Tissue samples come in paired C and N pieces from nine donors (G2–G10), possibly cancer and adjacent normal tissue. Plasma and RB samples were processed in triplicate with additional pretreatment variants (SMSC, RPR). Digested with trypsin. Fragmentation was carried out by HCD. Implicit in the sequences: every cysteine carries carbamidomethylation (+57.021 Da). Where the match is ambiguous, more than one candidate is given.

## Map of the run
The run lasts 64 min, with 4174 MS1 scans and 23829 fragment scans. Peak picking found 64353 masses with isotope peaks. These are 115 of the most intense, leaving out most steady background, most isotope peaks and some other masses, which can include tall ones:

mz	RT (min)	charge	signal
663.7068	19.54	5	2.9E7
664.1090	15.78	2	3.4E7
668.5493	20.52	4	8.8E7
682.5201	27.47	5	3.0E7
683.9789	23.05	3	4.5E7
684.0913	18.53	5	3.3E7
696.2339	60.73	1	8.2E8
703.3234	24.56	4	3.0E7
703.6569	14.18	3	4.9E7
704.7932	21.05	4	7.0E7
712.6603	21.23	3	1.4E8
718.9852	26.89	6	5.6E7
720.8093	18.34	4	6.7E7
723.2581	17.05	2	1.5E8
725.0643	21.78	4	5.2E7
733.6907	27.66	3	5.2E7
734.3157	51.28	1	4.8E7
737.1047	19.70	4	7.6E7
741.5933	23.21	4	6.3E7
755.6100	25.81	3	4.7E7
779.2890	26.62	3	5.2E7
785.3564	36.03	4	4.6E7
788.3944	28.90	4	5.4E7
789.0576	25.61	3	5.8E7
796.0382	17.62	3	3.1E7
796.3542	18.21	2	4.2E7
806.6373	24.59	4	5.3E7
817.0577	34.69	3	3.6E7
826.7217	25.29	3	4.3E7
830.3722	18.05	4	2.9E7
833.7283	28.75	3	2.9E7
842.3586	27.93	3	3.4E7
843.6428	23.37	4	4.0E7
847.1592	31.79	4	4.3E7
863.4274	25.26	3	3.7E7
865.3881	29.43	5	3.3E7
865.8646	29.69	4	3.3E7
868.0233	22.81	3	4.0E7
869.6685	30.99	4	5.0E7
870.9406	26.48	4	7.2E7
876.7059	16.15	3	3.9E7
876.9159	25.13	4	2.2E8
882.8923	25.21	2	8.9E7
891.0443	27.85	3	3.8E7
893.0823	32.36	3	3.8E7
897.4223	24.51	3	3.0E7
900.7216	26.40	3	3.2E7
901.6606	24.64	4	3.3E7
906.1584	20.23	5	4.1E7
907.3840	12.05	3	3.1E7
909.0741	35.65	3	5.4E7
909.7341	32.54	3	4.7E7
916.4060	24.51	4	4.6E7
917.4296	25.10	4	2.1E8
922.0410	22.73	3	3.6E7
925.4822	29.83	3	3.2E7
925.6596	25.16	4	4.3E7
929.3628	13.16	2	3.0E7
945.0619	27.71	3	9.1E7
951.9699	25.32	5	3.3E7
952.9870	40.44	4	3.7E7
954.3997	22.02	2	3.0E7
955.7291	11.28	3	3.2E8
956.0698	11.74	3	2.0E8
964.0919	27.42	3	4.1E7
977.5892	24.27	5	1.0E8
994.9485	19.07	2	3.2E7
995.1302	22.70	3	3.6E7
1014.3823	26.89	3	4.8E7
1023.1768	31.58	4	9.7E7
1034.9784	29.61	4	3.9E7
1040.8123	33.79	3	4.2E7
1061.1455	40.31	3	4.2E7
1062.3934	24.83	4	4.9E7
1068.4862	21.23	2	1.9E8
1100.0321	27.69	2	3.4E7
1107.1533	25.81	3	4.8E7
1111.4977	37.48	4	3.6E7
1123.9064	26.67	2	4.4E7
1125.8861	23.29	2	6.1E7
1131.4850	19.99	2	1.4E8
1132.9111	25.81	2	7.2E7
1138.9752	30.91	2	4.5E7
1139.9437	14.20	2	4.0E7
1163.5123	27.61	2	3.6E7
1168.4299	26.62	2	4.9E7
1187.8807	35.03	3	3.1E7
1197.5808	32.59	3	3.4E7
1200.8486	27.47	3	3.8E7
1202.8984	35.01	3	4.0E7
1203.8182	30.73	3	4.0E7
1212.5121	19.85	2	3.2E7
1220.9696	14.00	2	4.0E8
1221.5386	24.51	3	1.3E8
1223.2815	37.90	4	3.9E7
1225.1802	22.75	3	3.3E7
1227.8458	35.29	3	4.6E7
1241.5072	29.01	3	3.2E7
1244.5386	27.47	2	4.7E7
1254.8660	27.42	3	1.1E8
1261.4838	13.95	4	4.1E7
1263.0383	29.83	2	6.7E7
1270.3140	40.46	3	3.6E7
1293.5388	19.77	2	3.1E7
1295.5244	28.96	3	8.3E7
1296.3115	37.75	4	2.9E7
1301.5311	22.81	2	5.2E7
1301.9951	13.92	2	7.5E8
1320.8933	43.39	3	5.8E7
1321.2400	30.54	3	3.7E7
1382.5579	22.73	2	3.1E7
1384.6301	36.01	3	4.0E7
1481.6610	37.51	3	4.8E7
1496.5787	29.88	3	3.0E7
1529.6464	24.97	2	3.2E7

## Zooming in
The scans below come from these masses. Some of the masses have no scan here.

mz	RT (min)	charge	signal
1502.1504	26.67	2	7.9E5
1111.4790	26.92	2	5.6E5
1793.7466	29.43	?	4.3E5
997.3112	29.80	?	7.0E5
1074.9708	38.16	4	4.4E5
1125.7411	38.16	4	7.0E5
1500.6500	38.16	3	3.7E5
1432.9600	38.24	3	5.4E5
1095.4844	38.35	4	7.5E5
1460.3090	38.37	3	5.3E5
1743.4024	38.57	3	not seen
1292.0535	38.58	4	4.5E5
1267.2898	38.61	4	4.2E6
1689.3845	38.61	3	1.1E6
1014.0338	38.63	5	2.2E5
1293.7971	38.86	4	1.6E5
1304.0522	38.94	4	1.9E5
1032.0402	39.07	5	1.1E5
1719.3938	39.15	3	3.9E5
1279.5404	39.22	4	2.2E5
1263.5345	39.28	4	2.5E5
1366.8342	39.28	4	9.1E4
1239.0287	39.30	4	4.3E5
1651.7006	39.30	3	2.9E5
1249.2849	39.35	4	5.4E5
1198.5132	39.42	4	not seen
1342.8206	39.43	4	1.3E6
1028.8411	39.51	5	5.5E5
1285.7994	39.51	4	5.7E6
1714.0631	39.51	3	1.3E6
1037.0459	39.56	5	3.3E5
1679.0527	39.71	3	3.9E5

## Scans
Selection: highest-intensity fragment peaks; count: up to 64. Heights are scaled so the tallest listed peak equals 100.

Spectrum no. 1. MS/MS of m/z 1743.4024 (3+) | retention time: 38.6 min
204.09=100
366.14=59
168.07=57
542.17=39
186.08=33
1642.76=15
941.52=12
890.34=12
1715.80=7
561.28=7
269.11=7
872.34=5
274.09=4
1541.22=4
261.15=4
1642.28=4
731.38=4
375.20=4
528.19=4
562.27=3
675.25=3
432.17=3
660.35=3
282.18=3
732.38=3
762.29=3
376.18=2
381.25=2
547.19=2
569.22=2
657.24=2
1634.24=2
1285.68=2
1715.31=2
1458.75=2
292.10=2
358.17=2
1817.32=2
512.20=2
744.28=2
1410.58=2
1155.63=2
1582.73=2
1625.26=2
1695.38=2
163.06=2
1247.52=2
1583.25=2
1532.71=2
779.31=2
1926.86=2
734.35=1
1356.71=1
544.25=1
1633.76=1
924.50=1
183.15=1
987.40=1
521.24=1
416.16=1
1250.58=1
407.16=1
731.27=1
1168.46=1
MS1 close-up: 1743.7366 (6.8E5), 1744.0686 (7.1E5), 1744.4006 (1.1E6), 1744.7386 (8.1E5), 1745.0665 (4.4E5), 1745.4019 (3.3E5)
Ions assigned:
261.15  y3
375.20  y4
561.28  y5
660.35  y6
731.38  y7
941.52  y9
1285.68  y12
1356.71  y13
269.11  b2
432.17  b3
547.19  b4
675.25  b5
762.29  b6
890.34  b7
987.40  b8
1247.52  b10
1410.58  b11
358.17  y4-NH3
544.25  y5-NH3
924.50  y9-NH3
744.28  b6-H2O
872.34  b7-H2O
168.07  oxonium HexNAc-2H2O
186.08  oxonium HexNAc-H2O
204.09  oxonium HexNAc
274.09  oxonium NeuAc-H2O
292.10  oxonium NeuAc
366.14  oxonium HexHexNAc
512.20  oxonium HexHexNAcFuc
528.19  oxonium Hex2HexNAc
657.24  oxonium HexHexNAcNeuAc
1642.28  Y1^2
1715.31  Y1+Fuc^2
282.18  int PIA
381.25  int VPIA
416.16  int HYD
521.24  int PPYY
734.35  int PPYYNV
Peptide call: MHYDQSQPPYYN[Glycan:HexNAc3Hex5Fuc1NeuAc2]VTAMNVPIAVWNGGK
Confidence: strong

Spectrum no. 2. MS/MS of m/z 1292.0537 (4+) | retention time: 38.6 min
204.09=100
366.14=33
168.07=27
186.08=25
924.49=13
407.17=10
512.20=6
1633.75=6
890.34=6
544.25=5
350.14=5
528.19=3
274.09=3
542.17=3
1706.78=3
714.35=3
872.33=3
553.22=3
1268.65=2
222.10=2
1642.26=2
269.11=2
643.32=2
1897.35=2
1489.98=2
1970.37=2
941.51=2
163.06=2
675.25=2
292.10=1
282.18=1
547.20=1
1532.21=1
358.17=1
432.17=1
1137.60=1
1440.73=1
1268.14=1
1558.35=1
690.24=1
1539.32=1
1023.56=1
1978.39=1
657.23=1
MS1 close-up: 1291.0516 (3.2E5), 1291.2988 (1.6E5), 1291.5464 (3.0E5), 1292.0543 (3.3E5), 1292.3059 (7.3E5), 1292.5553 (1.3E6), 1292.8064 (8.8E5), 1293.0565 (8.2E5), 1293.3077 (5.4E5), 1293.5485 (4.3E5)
Ions assigned: none made
Peptide call: no reliable match

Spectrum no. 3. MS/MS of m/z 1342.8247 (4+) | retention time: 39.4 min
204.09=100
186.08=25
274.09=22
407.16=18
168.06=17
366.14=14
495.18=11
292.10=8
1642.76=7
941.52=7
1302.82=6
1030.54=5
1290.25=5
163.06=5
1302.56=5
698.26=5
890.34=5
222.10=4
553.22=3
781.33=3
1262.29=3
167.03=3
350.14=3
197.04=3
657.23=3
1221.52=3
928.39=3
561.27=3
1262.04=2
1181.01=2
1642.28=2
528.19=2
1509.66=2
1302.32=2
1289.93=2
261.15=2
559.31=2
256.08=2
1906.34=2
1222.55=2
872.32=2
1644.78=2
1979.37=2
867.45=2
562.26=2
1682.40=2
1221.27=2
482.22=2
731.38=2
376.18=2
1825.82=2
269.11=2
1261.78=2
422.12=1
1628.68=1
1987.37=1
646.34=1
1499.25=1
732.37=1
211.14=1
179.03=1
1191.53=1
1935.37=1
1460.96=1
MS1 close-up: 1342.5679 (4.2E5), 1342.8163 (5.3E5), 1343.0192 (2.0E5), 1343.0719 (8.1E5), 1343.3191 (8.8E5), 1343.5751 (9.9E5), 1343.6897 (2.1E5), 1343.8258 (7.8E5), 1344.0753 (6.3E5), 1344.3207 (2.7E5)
Ions assigned: none made
Peptide call: no peptide assigned

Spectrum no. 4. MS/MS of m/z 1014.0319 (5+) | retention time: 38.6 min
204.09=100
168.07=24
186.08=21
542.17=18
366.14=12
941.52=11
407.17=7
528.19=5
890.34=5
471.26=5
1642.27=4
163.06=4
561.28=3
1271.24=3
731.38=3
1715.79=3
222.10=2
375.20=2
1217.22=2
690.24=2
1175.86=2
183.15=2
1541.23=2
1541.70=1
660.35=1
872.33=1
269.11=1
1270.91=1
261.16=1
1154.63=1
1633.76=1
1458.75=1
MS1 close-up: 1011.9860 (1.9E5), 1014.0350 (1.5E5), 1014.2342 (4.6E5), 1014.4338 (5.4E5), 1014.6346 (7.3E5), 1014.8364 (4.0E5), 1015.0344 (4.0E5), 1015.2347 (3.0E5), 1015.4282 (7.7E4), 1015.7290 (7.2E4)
Ions assigned:
261.16  y3
375.20  y4
561.28  y5
660.35  y6
731.38  y7
941.52  y9
471.26  y9^2
1154.63  y11
269.11  b2
890.34  b7
872.33  b7-H2O
168.07  oxonium HexNAc-2H2O
186.08  oxonium HexNAc-H2O
204.09  oxonium HexNAc
366.14  oxonium HexHexNAc
528.19  oxonium Hex2HexNAc
1270.91  Y4^3
1642.27  Y1^2
1271.24  Y4^3 isotope
Peptide call: MHYDQSQPPYYNVTAMNVPIAVWNGGK, glycosylated (about 1986 Da of glycan, composition uncertain)
Confidence: strong

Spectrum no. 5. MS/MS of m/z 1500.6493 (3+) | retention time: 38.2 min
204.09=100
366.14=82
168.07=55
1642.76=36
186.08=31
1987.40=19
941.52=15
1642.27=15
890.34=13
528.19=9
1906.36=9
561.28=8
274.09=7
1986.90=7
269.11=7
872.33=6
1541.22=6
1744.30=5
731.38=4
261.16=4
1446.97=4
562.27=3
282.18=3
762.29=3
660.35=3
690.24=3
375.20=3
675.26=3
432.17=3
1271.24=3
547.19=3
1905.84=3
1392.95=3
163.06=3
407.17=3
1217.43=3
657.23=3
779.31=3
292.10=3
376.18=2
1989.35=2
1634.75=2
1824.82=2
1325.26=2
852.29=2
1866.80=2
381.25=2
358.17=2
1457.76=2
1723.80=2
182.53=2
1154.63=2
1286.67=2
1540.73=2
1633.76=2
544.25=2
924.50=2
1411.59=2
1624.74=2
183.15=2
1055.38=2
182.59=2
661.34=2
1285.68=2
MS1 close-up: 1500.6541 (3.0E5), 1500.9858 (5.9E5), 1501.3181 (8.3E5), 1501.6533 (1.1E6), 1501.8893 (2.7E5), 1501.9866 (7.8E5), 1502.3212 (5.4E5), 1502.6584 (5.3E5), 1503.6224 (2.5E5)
Ions assigned:
261.16  y3
375.20  y4
561.28  y5
660.35  y6
731.38  y7
941.52  y9
1154.63  y11
1285.68  y12
1457.76  y14
269.11  b2
432.17  b3
547.19  b4
675.26  b5
762.29  b6
890.34  b7
358.17  y4-NH3
544.25  y5-NH3
924.50  y9-NH3
872.33  b7-H2O
168.07  oxonium HexNAc-2H2O
186.08  oxonium HexNAc-H2O
204.09  oxonium HexNAc
366.14  oxonium HexHexNAc
528.19  oxonium Hex2HexNAc
1540.73  Y0^2
1642.27  Y1^2
1824.82  Y3^2
1905.84  Y4^2
1986.90  Y5^2
282.18  int PIA
381.25  int VPIA
1541.22  Y0^2 isotope
1642.76  Y1^2 isotope
1906.36  Y4^2 isotope
1987.40  Y5^2 isotope
Peptide call: MHYDQSQPPYYNVTAMNVPIAVWNGGK, glycosylated (about 1419 Da of glycan, composition uncertain)
Confidence: strong

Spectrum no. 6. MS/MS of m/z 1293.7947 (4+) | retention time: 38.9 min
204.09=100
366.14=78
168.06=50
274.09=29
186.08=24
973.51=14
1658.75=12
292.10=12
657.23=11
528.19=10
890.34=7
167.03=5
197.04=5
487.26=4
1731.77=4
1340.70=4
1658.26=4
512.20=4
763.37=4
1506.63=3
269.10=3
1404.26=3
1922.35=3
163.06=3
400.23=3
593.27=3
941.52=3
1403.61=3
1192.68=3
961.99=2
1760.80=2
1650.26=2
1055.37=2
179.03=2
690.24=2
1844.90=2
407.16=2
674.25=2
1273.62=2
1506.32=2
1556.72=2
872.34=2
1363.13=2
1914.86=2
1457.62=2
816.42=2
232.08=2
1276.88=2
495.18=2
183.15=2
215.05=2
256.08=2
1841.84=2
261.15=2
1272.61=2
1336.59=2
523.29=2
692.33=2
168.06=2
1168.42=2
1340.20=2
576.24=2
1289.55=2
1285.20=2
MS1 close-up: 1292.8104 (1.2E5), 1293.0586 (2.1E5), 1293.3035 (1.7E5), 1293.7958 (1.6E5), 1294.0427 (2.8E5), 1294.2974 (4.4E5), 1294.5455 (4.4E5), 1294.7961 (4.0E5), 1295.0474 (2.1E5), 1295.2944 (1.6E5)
Ions assigned: none made
Peptide call: no confident match

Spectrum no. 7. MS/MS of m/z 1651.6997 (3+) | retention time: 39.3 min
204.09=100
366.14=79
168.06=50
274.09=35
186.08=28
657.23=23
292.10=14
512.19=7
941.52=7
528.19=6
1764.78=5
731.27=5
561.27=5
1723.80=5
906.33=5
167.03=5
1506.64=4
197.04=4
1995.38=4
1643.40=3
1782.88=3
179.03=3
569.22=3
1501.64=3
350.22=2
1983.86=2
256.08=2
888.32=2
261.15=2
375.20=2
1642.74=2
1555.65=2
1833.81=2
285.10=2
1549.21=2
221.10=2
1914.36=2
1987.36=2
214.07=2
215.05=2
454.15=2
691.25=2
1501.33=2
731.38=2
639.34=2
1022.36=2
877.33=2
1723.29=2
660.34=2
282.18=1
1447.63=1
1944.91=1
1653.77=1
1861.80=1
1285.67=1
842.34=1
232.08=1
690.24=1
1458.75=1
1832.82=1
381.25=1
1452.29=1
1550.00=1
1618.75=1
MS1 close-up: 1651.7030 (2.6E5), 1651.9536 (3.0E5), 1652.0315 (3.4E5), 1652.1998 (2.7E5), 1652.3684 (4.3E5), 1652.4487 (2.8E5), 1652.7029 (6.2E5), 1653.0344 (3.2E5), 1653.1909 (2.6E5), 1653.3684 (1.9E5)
Ions assigned:
261.15  y3
375.20  y4
561.27  y5
660.34  y6
731.38  y7
941.52  y9
1285.67  y12
285.10  b2
691.25  b5
906.33  b7
221.10  b2-CH4SO
842.34  b7-CH4SO
888.32  b7-H2O
168.06  oxonium HexNAc-2H2O
186.08  oxonium HexNAc-H2O
204.09  oxonium HexNAc
274.09  oxonium NeuAc-H2O
292.10  oxonium NeuAc
366.14  oxonium HexHexNAc
512.19  oxonium HexHexNAcFuc
528.19  oxonium Hex2HexNAc
657.23  oxonium HexHexNAcNeuAc
1723.29  Y1+Fuc^2
1832.82  Y3^2
282.18  int PIA
381.25  int VPIA
1723.80  Y1+Fuc^2 isotope
Peptide call: M[Oxidation]HYDQSQPPYYN[Glycan:HexNAc3Hex5Fuc1NeuAc1]VTAMNVPIAVWNGGK
Confidence: strong

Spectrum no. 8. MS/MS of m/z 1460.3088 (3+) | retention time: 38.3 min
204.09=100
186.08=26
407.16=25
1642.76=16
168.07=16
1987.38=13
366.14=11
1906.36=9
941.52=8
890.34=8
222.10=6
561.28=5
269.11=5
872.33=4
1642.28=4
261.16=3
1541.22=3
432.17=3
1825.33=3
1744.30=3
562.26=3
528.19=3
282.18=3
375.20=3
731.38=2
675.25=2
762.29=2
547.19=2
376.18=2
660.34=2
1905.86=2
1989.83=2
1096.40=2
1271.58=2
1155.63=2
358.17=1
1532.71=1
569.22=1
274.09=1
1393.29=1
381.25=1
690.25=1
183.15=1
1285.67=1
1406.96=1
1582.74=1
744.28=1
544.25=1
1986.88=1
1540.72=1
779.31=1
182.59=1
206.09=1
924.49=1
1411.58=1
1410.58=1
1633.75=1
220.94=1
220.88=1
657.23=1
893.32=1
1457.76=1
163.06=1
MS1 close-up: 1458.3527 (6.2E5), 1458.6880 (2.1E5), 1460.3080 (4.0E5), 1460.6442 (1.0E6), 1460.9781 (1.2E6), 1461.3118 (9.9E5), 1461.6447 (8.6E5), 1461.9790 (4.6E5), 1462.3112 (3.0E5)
Ions assigned:
261.16  y3
375.20  y4
561.28  y5
660.34  y6
731.38  y7
941.52  y9
1285.67  y12
1457.76  y14
269.11  b2
432.17  b3
547.19  b4
675.25  b5
762.29  b6
890.34  b7
1410.58  b11
358.17  y4-NH3
544.25  y5-NH3
924.49  y9-NH3
744.28  b6-H2O
872.33  b7-H2O
168.07  oxonium HexNAc-2H2O
186.08  oxonium HexNAc-H2O
204.09  oxonium HexNAc
366.14  oxonium HexHexNAc
528.19  oxonium Hex2HexNAc
1540.72  Y0^2
1905.86  Y4^2
1986.88  Y5^2
282.18  int PIA
381.25  int VPIA
1411.58  b11 isotope
1541.22  Y0^2 isotope
Peptide call: MHYDQSQPPYYN[Glycan:HexNAc4Hex3]VTAMNVPIAVWNGGK
Confidence: strong

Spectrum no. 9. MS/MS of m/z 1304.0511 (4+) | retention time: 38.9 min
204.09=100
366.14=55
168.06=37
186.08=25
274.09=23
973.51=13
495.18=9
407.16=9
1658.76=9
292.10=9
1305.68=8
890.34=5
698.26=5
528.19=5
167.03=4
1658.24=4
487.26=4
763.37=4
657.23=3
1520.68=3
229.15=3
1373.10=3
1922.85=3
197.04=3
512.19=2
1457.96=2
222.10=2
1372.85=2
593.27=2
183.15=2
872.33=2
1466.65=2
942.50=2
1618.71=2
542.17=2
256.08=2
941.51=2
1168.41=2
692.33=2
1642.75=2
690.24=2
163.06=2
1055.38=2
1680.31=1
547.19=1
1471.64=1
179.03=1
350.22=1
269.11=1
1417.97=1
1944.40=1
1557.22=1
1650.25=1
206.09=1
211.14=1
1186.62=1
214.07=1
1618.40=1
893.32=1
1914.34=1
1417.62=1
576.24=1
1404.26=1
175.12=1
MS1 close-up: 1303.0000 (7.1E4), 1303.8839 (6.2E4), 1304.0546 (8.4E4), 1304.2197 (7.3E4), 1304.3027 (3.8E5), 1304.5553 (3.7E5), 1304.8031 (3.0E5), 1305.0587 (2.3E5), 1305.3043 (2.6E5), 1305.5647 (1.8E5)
Ions assigned: none made
Peptide call: no peptide assigned

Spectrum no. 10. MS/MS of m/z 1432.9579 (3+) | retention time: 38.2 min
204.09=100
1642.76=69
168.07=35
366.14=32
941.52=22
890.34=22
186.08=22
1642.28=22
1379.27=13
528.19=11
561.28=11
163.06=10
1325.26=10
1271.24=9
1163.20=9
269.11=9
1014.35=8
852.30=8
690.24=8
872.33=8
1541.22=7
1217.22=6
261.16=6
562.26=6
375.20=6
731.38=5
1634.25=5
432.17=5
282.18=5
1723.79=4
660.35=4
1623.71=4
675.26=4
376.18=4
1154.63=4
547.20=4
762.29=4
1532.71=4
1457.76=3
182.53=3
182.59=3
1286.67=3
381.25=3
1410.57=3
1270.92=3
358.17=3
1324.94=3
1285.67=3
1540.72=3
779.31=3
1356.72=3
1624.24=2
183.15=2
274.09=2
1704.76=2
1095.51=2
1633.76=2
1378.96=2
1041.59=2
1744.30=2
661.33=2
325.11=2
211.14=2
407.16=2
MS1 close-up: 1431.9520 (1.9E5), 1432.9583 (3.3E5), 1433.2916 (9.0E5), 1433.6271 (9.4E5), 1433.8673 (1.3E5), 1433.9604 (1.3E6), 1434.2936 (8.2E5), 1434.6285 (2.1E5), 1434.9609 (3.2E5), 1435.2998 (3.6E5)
Ions assigned:
261.16  y3
375.20  y4
561.28  y5
660.35  y6
731.38  y7
941.52  y9
1154.63  y11
1285.67  y12
1356.72  y13
1457.76  y14
269.11  b2
432.17  b3
547.20  b4
675.26  b5
762.29  b6
890.34  b7
1410.57  b11
358.17  y4-NH3
872.33  b7-H2O
168.07  oxonium HexNAc-2H2O
186.08  oxonium HexNAc-H2O
204.09  oxonium HexNAc
366.14  oxonium HexHexNAc
528.19  oxonium Hex2HexNAc
1540.72  Y0^2
1642.28  Y1^2
183.15  int PI-CO
211.14  int PI
282.18  int PIA
381.25  int VPIA
1286.67  y12 isotope
1541.22  Y0^2 isotope
1642.76  Y1^2 isotope
Peptide call: MHYDQSQPPYYNVTAMNVPIAVWNGGK, glycosylated (about 1216 Da of glycan, composition uncertain)
Confidence: strong

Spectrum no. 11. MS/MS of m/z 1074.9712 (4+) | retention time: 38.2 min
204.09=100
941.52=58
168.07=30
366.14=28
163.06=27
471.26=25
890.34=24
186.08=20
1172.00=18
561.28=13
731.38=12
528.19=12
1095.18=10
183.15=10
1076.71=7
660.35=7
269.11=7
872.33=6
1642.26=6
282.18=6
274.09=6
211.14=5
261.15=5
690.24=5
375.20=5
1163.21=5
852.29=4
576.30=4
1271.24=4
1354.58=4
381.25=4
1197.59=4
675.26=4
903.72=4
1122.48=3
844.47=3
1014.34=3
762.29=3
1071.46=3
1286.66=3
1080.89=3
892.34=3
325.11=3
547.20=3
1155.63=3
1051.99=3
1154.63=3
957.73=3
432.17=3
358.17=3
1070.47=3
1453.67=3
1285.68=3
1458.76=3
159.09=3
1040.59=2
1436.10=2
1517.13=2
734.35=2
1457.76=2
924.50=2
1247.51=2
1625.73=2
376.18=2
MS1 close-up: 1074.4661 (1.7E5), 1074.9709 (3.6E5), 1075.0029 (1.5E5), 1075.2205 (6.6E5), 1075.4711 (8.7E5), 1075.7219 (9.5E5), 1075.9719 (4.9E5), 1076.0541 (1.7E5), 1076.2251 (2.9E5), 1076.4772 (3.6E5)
Ions assigned: none made
Peptide call: unidentified

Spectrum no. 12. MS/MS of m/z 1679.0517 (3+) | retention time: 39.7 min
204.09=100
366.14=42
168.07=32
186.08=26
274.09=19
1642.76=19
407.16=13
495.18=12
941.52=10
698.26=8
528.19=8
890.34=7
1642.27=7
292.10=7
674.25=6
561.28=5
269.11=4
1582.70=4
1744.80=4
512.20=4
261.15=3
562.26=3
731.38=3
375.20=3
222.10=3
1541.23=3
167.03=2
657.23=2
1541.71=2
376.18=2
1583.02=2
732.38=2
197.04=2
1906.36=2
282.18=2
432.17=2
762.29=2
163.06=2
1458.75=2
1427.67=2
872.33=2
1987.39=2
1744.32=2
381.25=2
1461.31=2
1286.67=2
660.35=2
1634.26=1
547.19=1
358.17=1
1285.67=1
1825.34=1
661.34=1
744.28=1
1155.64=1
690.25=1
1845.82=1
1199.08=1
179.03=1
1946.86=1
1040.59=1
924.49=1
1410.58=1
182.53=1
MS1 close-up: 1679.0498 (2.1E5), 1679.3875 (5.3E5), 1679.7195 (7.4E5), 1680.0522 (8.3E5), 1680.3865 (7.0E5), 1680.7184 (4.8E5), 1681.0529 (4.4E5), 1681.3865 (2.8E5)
Ions assigned: none made
Peptide call: no peptide assigned

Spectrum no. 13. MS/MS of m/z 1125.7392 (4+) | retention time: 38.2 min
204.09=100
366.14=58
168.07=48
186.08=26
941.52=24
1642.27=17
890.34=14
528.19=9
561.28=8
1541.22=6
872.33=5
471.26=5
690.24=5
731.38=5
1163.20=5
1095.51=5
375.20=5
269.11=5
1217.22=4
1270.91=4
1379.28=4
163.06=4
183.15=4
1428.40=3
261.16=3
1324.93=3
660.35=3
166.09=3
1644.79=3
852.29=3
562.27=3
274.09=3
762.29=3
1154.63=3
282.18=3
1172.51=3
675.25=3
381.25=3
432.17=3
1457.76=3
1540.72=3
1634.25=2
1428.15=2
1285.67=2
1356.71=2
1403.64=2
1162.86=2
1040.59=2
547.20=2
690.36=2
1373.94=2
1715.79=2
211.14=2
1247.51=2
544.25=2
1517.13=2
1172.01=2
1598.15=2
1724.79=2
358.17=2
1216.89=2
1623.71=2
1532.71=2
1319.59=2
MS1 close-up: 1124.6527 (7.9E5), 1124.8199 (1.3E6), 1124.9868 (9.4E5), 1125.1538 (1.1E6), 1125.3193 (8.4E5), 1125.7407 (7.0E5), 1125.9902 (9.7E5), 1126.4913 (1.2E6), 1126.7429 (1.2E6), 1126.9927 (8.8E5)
Ions assigned:
261.16  y3
375.20  y4
561.28  y5
660.35  y6
731.38  y7
941.52  y9
471.26  y9^2
1040.59  y10
1154.63  y11
1285.67  y12
1356.71  y13
1457.76  y14
269.11  b2
432.17  b3
547.20  b4
675.25  b5
762.29  b6
890.34  b7
1247.51  b10
358.17  y4-NH3
544.25  y5-NH3
872.33  b7-H2O
168.07  oxonium HexNAc-2H2O
186.08  oxonium HexNAc-H2O
204.09  oxonium HexNAc
366.14  oxonium HexHexNAc
528.19  oxonium Hex2HexNAc
1162.86  Y2^3
1216.89  Y3^3
1270.91  Y4^3
1324.93  Y5^3
1540.72  Y0^2
1642.27  Y1^2
183.15  int PI-CO
211.14  int PI
282.18  int PIA
381.25  int VPIA
1163.20  Y2^3 isotope
1217.22  Y3^3 isotope
1541.22  Y0^2 isotope
Peptide call: MHYDQSQPPYYNVTAMNVPIAVWNGGK plus an N-glycan near 1419 Da; its composition is open
Confidence: strong

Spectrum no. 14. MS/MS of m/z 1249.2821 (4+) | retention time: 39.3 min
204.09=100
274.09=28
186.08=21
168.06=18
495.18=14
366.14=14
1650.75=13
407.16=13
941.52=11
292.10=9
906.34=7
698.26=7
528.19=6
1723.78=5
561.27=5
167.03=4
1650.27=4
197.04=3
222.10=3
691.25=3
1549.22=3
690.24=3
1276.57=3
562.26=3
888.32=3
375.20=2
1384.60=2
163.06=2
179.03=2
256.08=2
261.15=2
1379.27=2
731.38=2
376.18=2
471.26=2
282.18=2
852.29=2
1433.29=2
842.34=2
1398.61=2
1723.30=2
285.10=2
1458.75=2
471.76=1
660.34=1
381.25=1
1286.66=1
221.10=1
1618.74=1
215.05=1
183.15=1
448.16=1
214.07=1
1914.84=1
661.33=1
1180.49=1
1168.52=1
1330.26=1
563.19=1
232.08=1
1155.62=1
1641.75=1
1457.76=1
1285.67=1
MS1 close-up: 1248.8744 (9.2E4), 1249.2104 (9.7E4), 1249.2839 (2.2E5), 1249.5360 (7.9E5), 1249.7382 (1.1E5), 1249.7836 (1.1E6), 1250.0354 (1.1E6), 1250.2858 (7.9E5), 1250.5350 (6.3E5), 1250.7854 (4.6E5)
Ions assigned: none made
Peptide call: no peptide assigned

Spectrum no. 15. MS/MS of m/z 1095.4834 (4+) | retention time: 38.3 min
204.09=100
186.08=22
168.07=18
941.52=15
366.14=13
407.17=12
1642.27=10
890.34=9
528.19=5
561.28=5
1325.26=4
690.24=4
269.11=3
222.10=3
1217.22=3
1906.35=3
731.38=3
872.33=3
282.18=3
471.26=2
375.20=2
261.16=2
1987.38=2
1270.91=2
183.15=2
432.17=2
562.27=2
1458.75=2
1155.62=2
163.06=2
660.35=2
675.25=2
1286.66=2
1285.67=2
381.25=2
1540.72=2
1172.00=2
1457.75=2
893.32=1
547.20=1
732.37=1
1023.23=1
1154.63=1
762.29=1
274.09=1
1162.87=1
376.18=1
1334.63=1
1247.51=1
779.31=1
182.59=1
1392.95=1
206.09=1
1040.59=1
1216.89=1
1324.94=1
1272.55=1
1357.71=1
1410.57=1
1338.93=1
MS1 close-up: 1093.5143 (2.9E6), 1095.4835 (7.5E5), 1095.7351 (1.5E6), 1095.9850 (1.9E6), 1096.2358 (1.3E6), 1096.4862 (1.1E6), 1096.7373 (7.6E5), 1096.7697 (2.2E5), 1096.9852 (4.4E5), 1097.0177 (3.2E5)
Ions assigned:
261.16  y3
375.20  y4
561.28  y5
660.35  y6
731.38  y7
941.52  y9
471.26  y9^2
1040.59  y10
1154.63  y11
1285.67  y12
1457.75  y14
269.11  b2
432.17  b3
547.20  b4
675.25  b5
762.29  b6
890.34  b7
1247.51  b10
1410.57  b11
872.33  b7-H2O
168.07  oxonium HexNAc-2H2O
186.08  oxonium HexNAc-H2O
204.09  oxonium HexNAc
366.14  oxonium HexHexNAc
528.19  oxonium Hex2HexNAc
1162.87  Y2^3
1216.89  Y3^3
1270.91  Y4^3
1540.72  Y0^2
1642.27  Y1^2
282.18  int PIA
381.25  int VPIA
1217.22  Y3^3 isotope
1458.75  y14 isotope
Peptide call: MHYDQSQPPYYN[Glycan:HexNAc4Hex3]VTAMNVPIAVWNGGK
Confidence: strong

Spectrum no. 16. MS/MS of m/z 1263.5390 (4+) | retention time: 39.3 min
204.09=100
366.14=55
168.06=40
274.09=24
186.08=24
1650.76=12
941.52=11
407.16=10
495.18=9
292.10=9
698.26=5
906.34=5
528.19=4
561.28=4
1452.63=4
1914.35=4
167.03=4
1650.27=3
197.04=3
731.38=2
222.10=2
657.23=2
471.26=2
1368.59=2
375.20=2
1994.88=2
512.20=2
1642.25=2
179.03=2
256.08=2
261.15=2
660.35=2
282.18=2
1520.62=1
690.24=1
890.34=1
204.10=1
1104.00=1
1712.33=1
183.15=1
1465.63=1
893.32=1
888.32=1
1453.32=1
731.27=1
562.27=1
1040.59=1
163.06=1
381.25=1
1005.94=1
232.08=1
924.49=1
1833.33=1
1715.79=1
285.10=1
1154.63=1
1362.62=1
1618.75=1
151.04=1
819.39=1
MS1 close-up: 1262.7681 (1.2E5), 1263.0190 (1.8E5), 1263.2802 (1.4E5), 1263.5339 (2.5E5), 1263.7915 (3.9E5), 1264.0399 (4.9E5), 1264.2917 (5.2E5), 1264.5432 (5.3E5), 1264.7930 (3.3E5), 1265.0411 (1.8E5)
Ions assigned: none made
Peptide call: not identified

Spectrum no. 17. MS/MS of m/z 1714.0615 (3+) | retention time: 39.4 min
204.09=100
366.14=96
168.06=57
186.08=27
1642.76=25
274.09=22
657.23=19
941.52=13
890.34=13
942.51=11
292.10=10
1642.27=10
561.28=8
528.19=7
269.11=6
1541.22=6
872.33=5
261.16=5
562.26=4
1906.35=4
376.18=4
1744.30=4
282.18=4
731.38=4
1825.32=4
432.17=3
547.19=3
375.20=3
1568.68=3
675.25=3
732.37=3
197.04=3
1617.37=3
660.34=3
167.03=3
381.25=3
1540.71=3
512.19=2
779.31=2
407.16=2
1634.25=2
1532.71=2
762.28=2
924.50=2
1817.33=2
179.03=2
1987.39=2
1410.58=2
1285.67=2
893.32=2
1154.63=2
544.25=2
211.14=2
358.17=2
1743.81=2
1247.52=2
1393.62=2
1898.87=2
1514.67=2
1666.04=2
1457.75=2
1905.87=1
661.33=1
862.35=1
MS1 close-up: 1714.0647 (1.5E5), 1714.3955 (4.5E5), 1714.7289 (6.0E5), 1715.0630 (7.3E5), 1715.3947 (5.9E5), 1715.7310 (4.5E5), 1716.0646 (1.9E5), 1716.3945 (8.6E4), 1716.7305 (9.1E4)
Ions assigned:
261.16  y3
375.20  y4
561.28  y5
660.34  y6
731.38  y7
941.52  y9
1154.63  y11
1285.67  y12
1457.75  y14
269.11  b2
432.17  b3
547.19  b4
675.25  b5
762.28  b6
890.34  b7
1247.52  b10
1410.58  b11
358.17  y4-NH3
544.25  y5-NH3
924.50  y9-NH3
872.33  b7-H2O
862.35  a7
168.06  oxonium HexNAc-2H2O
186.08  oxonium HexNAc-H2O
204.09  oxonium HexNAc
274.09  oxonium NeuAc-H2O
292.10  oxonium NeuAc
366.14  oxonium HexHexNAc
512.19  oxonium HexHexNAcFuc
528.19  oxonium Hex2HexNAc
657.23  oxonium HexHexNAcNeuAc
1540.71  Y0^2
1642.27  Y1^2
1743.81  Y2^2
211.14  int PI
282.18  int PIA
381.25  int VPIA
1541.22  Y0^2 isotope
1744.30  Y2^2 isotope
Peptide call: MHYDQSQPPYYN[Glycan:HexNAc4Hex5Fuc1NeuAc1]VTAMNVPIAVWNGGK
Confidence: strong

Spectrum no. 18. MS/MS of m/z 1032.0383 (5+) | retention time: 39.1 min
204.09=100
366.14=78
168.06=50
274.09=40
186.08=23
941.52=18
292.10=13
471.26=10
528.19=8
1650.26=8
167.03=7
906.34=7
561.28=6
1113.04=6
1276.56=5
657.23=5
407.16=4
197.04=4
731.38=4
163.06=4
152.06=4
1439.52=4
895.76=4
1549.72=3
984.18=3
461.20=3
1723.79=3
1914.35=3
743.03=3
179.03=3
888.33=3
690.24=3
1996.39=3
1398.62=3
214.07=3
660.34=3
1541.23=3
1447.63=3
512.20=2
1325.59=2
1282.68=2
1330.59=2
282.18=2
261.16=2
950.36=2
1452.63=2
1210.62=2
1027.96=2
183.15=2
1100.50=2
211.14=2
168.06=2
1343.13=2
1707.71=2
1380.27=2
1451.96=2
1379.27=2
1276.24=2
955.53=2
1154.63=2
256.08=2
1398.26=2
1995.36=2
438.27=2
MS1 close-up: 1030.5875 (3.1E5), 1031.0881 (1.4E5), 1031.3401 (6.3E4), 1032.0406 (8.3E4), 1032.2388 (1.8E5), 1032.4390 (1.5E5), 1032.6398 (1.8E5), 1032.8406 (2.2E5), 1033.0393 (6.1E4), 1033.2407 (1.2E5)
Ions assigned:
261.16  y3
561.28  y5
660.34  y6
731.38  y7
941.52  y9
471.26  y9^2
1154.63  y11
906.34  b7
888.33  b7-H2O
168.06  oxonium HexNAc-2H2O
186.08  oxonium HexNAc-H2O
204.09  oxonium HexNAc
274.09  oxonium NeuAc-H2O
292.10  oxonium NeuAc
366.14  oxonium HexHexNAc
512.20  oxonium HexHexNAcFuc
528.19  oxonium Hex2HexNAc
657.23  oxonium HexHexNAcNeuAc
1100.50  Y1^3
1276.24  Y4^3
1650.26  Y1^2
183.15  int PI-CO
211.14  int PI
282.18  int PIA
Peptide call: M[Oxidation]HYDQSQPPYYN[Glycan:HexNAc4Hex5Fuc1NeuAc1]VTAMNVPIAVWNGGK
Confidence: strong

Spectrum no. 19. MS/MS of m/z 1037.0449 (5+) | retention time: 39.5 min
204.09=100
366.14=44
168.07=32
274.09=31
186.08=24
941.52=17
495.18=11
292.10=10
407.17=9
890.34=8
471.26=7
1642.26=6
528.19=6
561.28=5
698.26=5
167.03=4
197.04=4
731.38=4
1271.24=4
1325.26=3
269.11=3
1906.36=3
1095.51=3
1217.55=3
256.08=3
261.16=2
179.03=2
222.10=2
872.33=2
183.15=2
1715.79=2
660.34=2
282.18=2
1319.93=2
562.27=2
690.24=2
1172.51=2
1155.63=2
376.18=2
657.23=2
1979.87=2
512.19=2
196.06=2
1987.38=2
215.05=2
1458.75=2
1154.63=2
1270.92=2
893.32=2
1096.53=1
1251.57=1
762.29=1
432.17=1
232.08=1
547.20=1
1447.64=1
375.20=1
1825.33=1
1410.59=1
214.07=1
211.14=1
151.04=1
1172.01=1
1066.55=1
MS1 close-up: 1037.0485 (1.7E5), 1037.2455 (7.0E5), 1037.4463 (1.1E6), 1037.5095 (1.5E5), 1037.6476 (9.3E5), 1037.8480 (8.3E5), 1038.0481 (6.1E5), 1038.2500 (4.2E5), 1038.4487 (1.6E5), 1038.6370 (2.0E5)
Ions assigned: none made
Peptide call: no reliable match

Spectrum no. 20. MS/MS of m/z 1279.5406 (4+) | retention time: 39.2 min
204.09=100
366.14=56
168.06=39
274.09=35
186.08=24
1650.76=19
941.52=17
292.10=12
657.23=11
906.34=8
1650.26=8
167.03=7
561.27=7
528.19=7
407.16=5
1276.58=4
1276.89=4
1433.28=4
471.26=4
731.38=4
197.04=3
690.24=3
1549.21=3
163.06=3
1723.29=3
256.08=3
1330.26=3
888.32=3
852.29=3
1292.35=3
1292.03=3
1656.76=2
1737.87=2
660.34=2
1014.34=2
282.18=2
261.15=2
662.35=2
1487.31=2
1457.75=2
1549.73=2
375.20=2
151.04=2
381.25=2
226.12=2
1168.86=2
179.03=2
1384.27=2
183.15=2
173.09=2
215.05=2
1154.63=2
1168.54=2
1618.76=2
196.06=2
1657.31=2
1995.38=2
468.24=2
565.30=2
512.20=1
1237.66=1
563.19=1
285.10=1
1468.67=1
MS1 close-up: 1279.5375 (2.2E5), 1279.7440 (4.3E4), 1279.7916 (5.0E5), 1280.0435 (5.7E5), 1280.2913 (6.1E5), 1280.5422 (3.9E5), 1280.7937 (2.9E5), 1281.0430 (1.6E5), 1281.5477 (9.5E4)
Ions assigned:
261.15  y3
375.20  y4
561.27  y5
660.34  y6
731.38  y7
941.52  y9
471.26  y9^2
1154.63  y11
1457.75  y14
285.10  b2
563.19  b4
906.34  b7
888.32  b7-H2O
168.06  oxonium HexNAc-2H2O
186.08  oxonium HexNAc-H2O
204.09  oxonium HexNAc
274.09  oxonium NeuAc-H2O
292.10  oxonium NeuAc
366.14  oxonium HexHexNAc
512.20  oxonium HexHexNAcFuc
528.19  oxonium Hex2HexNAc
657.23  oxonium HexHexNAcNeuAc
1330.26  Y5^3
1650.26  Y1^2
1723.29  Y1+Fuc^2
173.09  int TA
226.12  int QP
282.18  int PIA
381.25  int VPIA
1650.76  Y1^2 isotope
Peptide call: M[Oxidation]HYDQSQPPYYN[Glycan:HexNAc3Hex6Fuc1NeuAc1]VTAMNVPIAVWNGGK
Confidence: strong

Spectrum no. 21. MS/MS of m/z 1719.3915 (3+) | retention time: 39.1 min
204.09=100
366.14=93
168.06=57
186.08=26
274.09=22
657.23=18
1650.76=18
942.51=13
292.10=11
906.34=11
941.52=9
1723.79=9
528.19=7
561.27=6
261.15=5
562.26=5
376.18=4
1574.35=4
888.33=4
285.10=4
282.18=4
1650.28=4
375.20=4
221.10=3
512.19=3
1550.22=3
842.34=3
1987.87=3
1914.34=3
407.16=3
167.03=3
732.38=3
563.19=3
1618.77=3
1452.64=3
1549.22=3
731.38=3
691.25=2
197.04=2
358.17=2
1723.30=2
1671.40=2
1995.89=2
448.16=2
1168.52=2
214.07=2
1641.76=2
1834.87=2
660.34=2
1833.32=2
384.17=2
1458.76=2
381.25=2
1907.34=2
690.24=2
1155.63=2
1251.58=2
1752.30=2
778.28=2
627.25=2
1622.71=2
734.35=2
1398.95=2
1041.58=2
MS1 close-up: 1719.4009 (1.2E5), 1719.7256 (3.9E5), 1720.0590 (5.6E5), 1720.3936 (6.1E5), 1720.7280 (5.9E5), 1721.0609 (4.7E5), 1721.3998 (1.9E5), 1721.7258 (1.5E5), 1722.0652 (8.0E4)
Ions assigned: none made
Peptide call: unknown

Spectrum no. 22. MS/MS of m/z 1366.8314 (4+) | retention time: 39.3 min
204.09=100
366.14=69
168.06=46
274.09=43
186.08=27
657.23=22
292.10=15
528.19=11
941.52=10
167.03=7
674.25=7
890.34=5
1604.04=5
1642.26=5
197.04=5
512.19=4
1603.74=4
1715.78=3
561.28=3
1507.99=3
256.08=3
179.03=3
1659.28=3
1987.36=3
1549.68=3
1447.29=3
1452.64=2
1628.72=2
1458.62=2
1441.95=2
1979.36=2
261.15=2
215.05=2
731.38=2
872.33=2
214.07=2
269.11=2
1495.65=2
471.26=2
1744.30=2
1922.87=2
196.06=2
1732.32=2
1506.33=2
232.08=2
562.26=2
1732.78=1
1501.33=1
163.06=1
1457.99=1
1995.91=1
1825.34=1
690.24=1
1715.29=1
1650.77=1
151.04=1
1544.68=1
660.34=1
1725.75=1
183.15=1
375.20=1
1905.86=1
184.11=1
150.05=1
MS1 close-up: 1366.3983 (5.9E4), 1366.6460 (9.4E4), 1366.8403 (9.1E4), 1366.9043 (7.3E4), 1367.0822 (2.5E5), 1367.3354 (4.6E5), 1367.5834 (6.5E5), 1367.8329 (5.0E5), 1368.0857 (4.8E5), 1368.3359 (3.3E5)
Ions assigned:
261.15  y3
375.20  y4
561.28  y5
660.34  y6
731.38  y7
941.52  y9
471.26  y9^2
269.11  b2
890.34  b7
872.33  b7-H2O
168.06  oxonium HexNAc-2H2O
186.08  oxonium HexNAc-H2O
204.09  oxonium HexNAc
274.09  oxonium NeuAc-H2O
292.10  oxonium NeuAc
366.14  oxonium HexHexNAc
512.19  oxonium HexHexNAcFuc
528.19  oxonium Hex2HexNAc
657.23  oxonium HexHexNAcNeuAc
1642.26  Y1^2
1715.29  Y1+Fuc^2
1905.86  Y4^2
1715.78  Y1+Fuc^2 isotope
Peptide call: MHYDQSQPPYYN[Glycan:HexNAc4Hex7Fuc1NeuAc1]VTAMNVPIAVWNGGK
Confidence: strong

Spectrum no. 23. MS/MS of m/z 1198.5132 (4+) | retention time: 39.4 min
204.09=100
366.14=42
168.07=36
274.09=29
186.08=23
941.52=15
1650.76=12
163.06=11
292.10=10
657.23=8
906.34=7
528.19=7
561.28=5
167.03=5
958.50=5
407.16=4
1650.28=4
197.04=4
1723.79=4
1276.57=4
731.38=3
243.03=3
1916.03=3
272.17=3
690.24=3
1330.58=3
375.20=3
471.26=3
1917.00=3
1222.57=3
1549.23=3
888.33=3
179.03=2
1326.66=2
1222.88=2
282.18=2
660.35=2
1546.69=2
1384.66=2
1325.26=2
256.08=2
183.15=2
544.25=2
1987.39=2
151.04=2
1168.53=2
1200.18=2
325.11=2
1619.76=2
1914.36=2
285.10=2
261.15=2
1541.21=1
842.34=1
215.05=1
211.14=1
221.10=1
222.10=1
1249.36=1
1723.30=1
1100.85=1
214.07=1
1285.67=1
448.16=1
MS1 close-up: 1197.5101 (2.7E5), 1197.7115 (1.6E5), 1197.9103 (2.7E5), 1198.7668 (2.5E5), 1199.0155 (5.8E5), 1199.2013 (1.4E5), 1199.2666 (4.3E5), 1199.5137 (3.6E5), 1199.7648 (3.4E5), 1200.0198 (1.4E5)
Ions assigned: none made
Peptide call: unassigned

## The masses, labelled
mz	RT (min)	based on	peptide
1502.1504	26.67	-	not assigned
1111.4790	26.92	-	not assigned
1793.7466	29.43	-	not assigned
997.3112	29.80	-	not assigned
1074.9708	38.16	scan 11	not assigned
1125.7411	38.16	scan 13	MHYDQSQPPYYNVTAMNVPIAVWNGGK, glycosylated (about 1419 Da of glycan, composition uncertain)
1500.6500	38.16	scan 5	MHYDQSQPPYYNVTAMNVPIAVWNGGK carrying about 1419 Da of N-glycan of unsettled composition
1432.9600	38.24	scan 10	MHYDQSQPPYYNVTAMNVPIAVWNGGK carrying about 1216 Da of N-glycan of unsettled composition
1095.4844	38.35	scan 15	MHYDQSQPPYYN[Glycan:HexNAc4Hex3]VTAMNVPIAVWNGGK
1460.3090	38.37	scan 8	MHYDQSQPPYYN[Glycan:HexNAc4Hex3]VTAMNVPIAVWNGGK
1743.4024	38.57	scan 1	MHYDQSQPPYYN[Glycan:HexNAc3Hex5Fuc1NeuAc2]VTAMNVPIAVWNGGK
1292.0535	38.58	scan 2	not assigned
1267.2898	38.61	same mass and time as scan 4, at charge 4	MHYDQSQPPYYNVTAMNVPIAVWNGGK with an N-glycan of about 1986 Da, composition not settled
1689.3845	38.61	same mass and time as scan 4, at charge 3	MHYDQSQPPYYNVTAMNVPIAVWNGGK with an N-glycan of about 1986 Da, composition not settled
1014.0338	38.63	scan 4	MHYDQSQPPYYNVTAMNVPIAVWNGGK carrying about 1986 Da of N-glycan of unsettled composition
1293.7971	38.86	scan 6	not assigned
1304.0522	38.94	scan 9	not assigned
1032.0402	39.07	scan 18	M[Oxidation]HYDQSQPPYYN[Glycan:HexNAc4Hex5Fuc1NeuAc1]VTAMNVPIAVWNGGK
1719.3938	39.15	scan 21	not assigned
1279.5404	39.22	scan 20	M[Oxidation]HYDQSQPPYYN[Glycan:HexNAc3Hex6Fuc1NeuAc1]VTAMNVPIAVWNGGK
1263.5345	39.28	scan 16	not assigned
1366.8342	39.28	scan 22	MHYDQSQPPYYN[Glycan:HexNAc4Hex7Fuc1NeuAc1]VTAMNVPIAVWNGGK
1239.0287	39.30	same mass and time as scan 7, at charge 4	M[Oxidation]HYDQSQPPYYN[Glycan:HexNAc3Hex5Fuc1NeuAc1]VTAMNVPIAVWNGGK
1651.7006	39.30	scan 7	M[Oxidation]HYDQSQPPYYN[Glycan:HexNAc3Hex5Fuc1NeuAc1]VTAMNVPIAVWNGGK
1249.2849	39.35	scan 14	not assigned
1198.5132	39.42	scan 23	not assigned
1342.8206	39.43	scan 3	not assigned
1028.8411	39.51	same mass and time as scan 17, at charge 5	MHYDQSQPPYYN[Glycan:HexNAc4Hex5Fuc1NeuAc1]VTAMNVPIAVWNGGK
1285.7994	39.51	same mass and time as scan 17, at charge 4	MHYDQSQPPYYN[Glycan:HexNAc4Hex5Fuc1NeuAc1]VTAMNVPIAVWNGGK
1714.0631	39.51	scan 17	MHYDQSQPPYYN[Glycan:HexNAc4Hex5Fuc1NeuAc1]VTAMNVPIAVWNGGK
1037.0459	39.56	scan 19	not assigned
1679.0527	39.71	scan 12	not assigned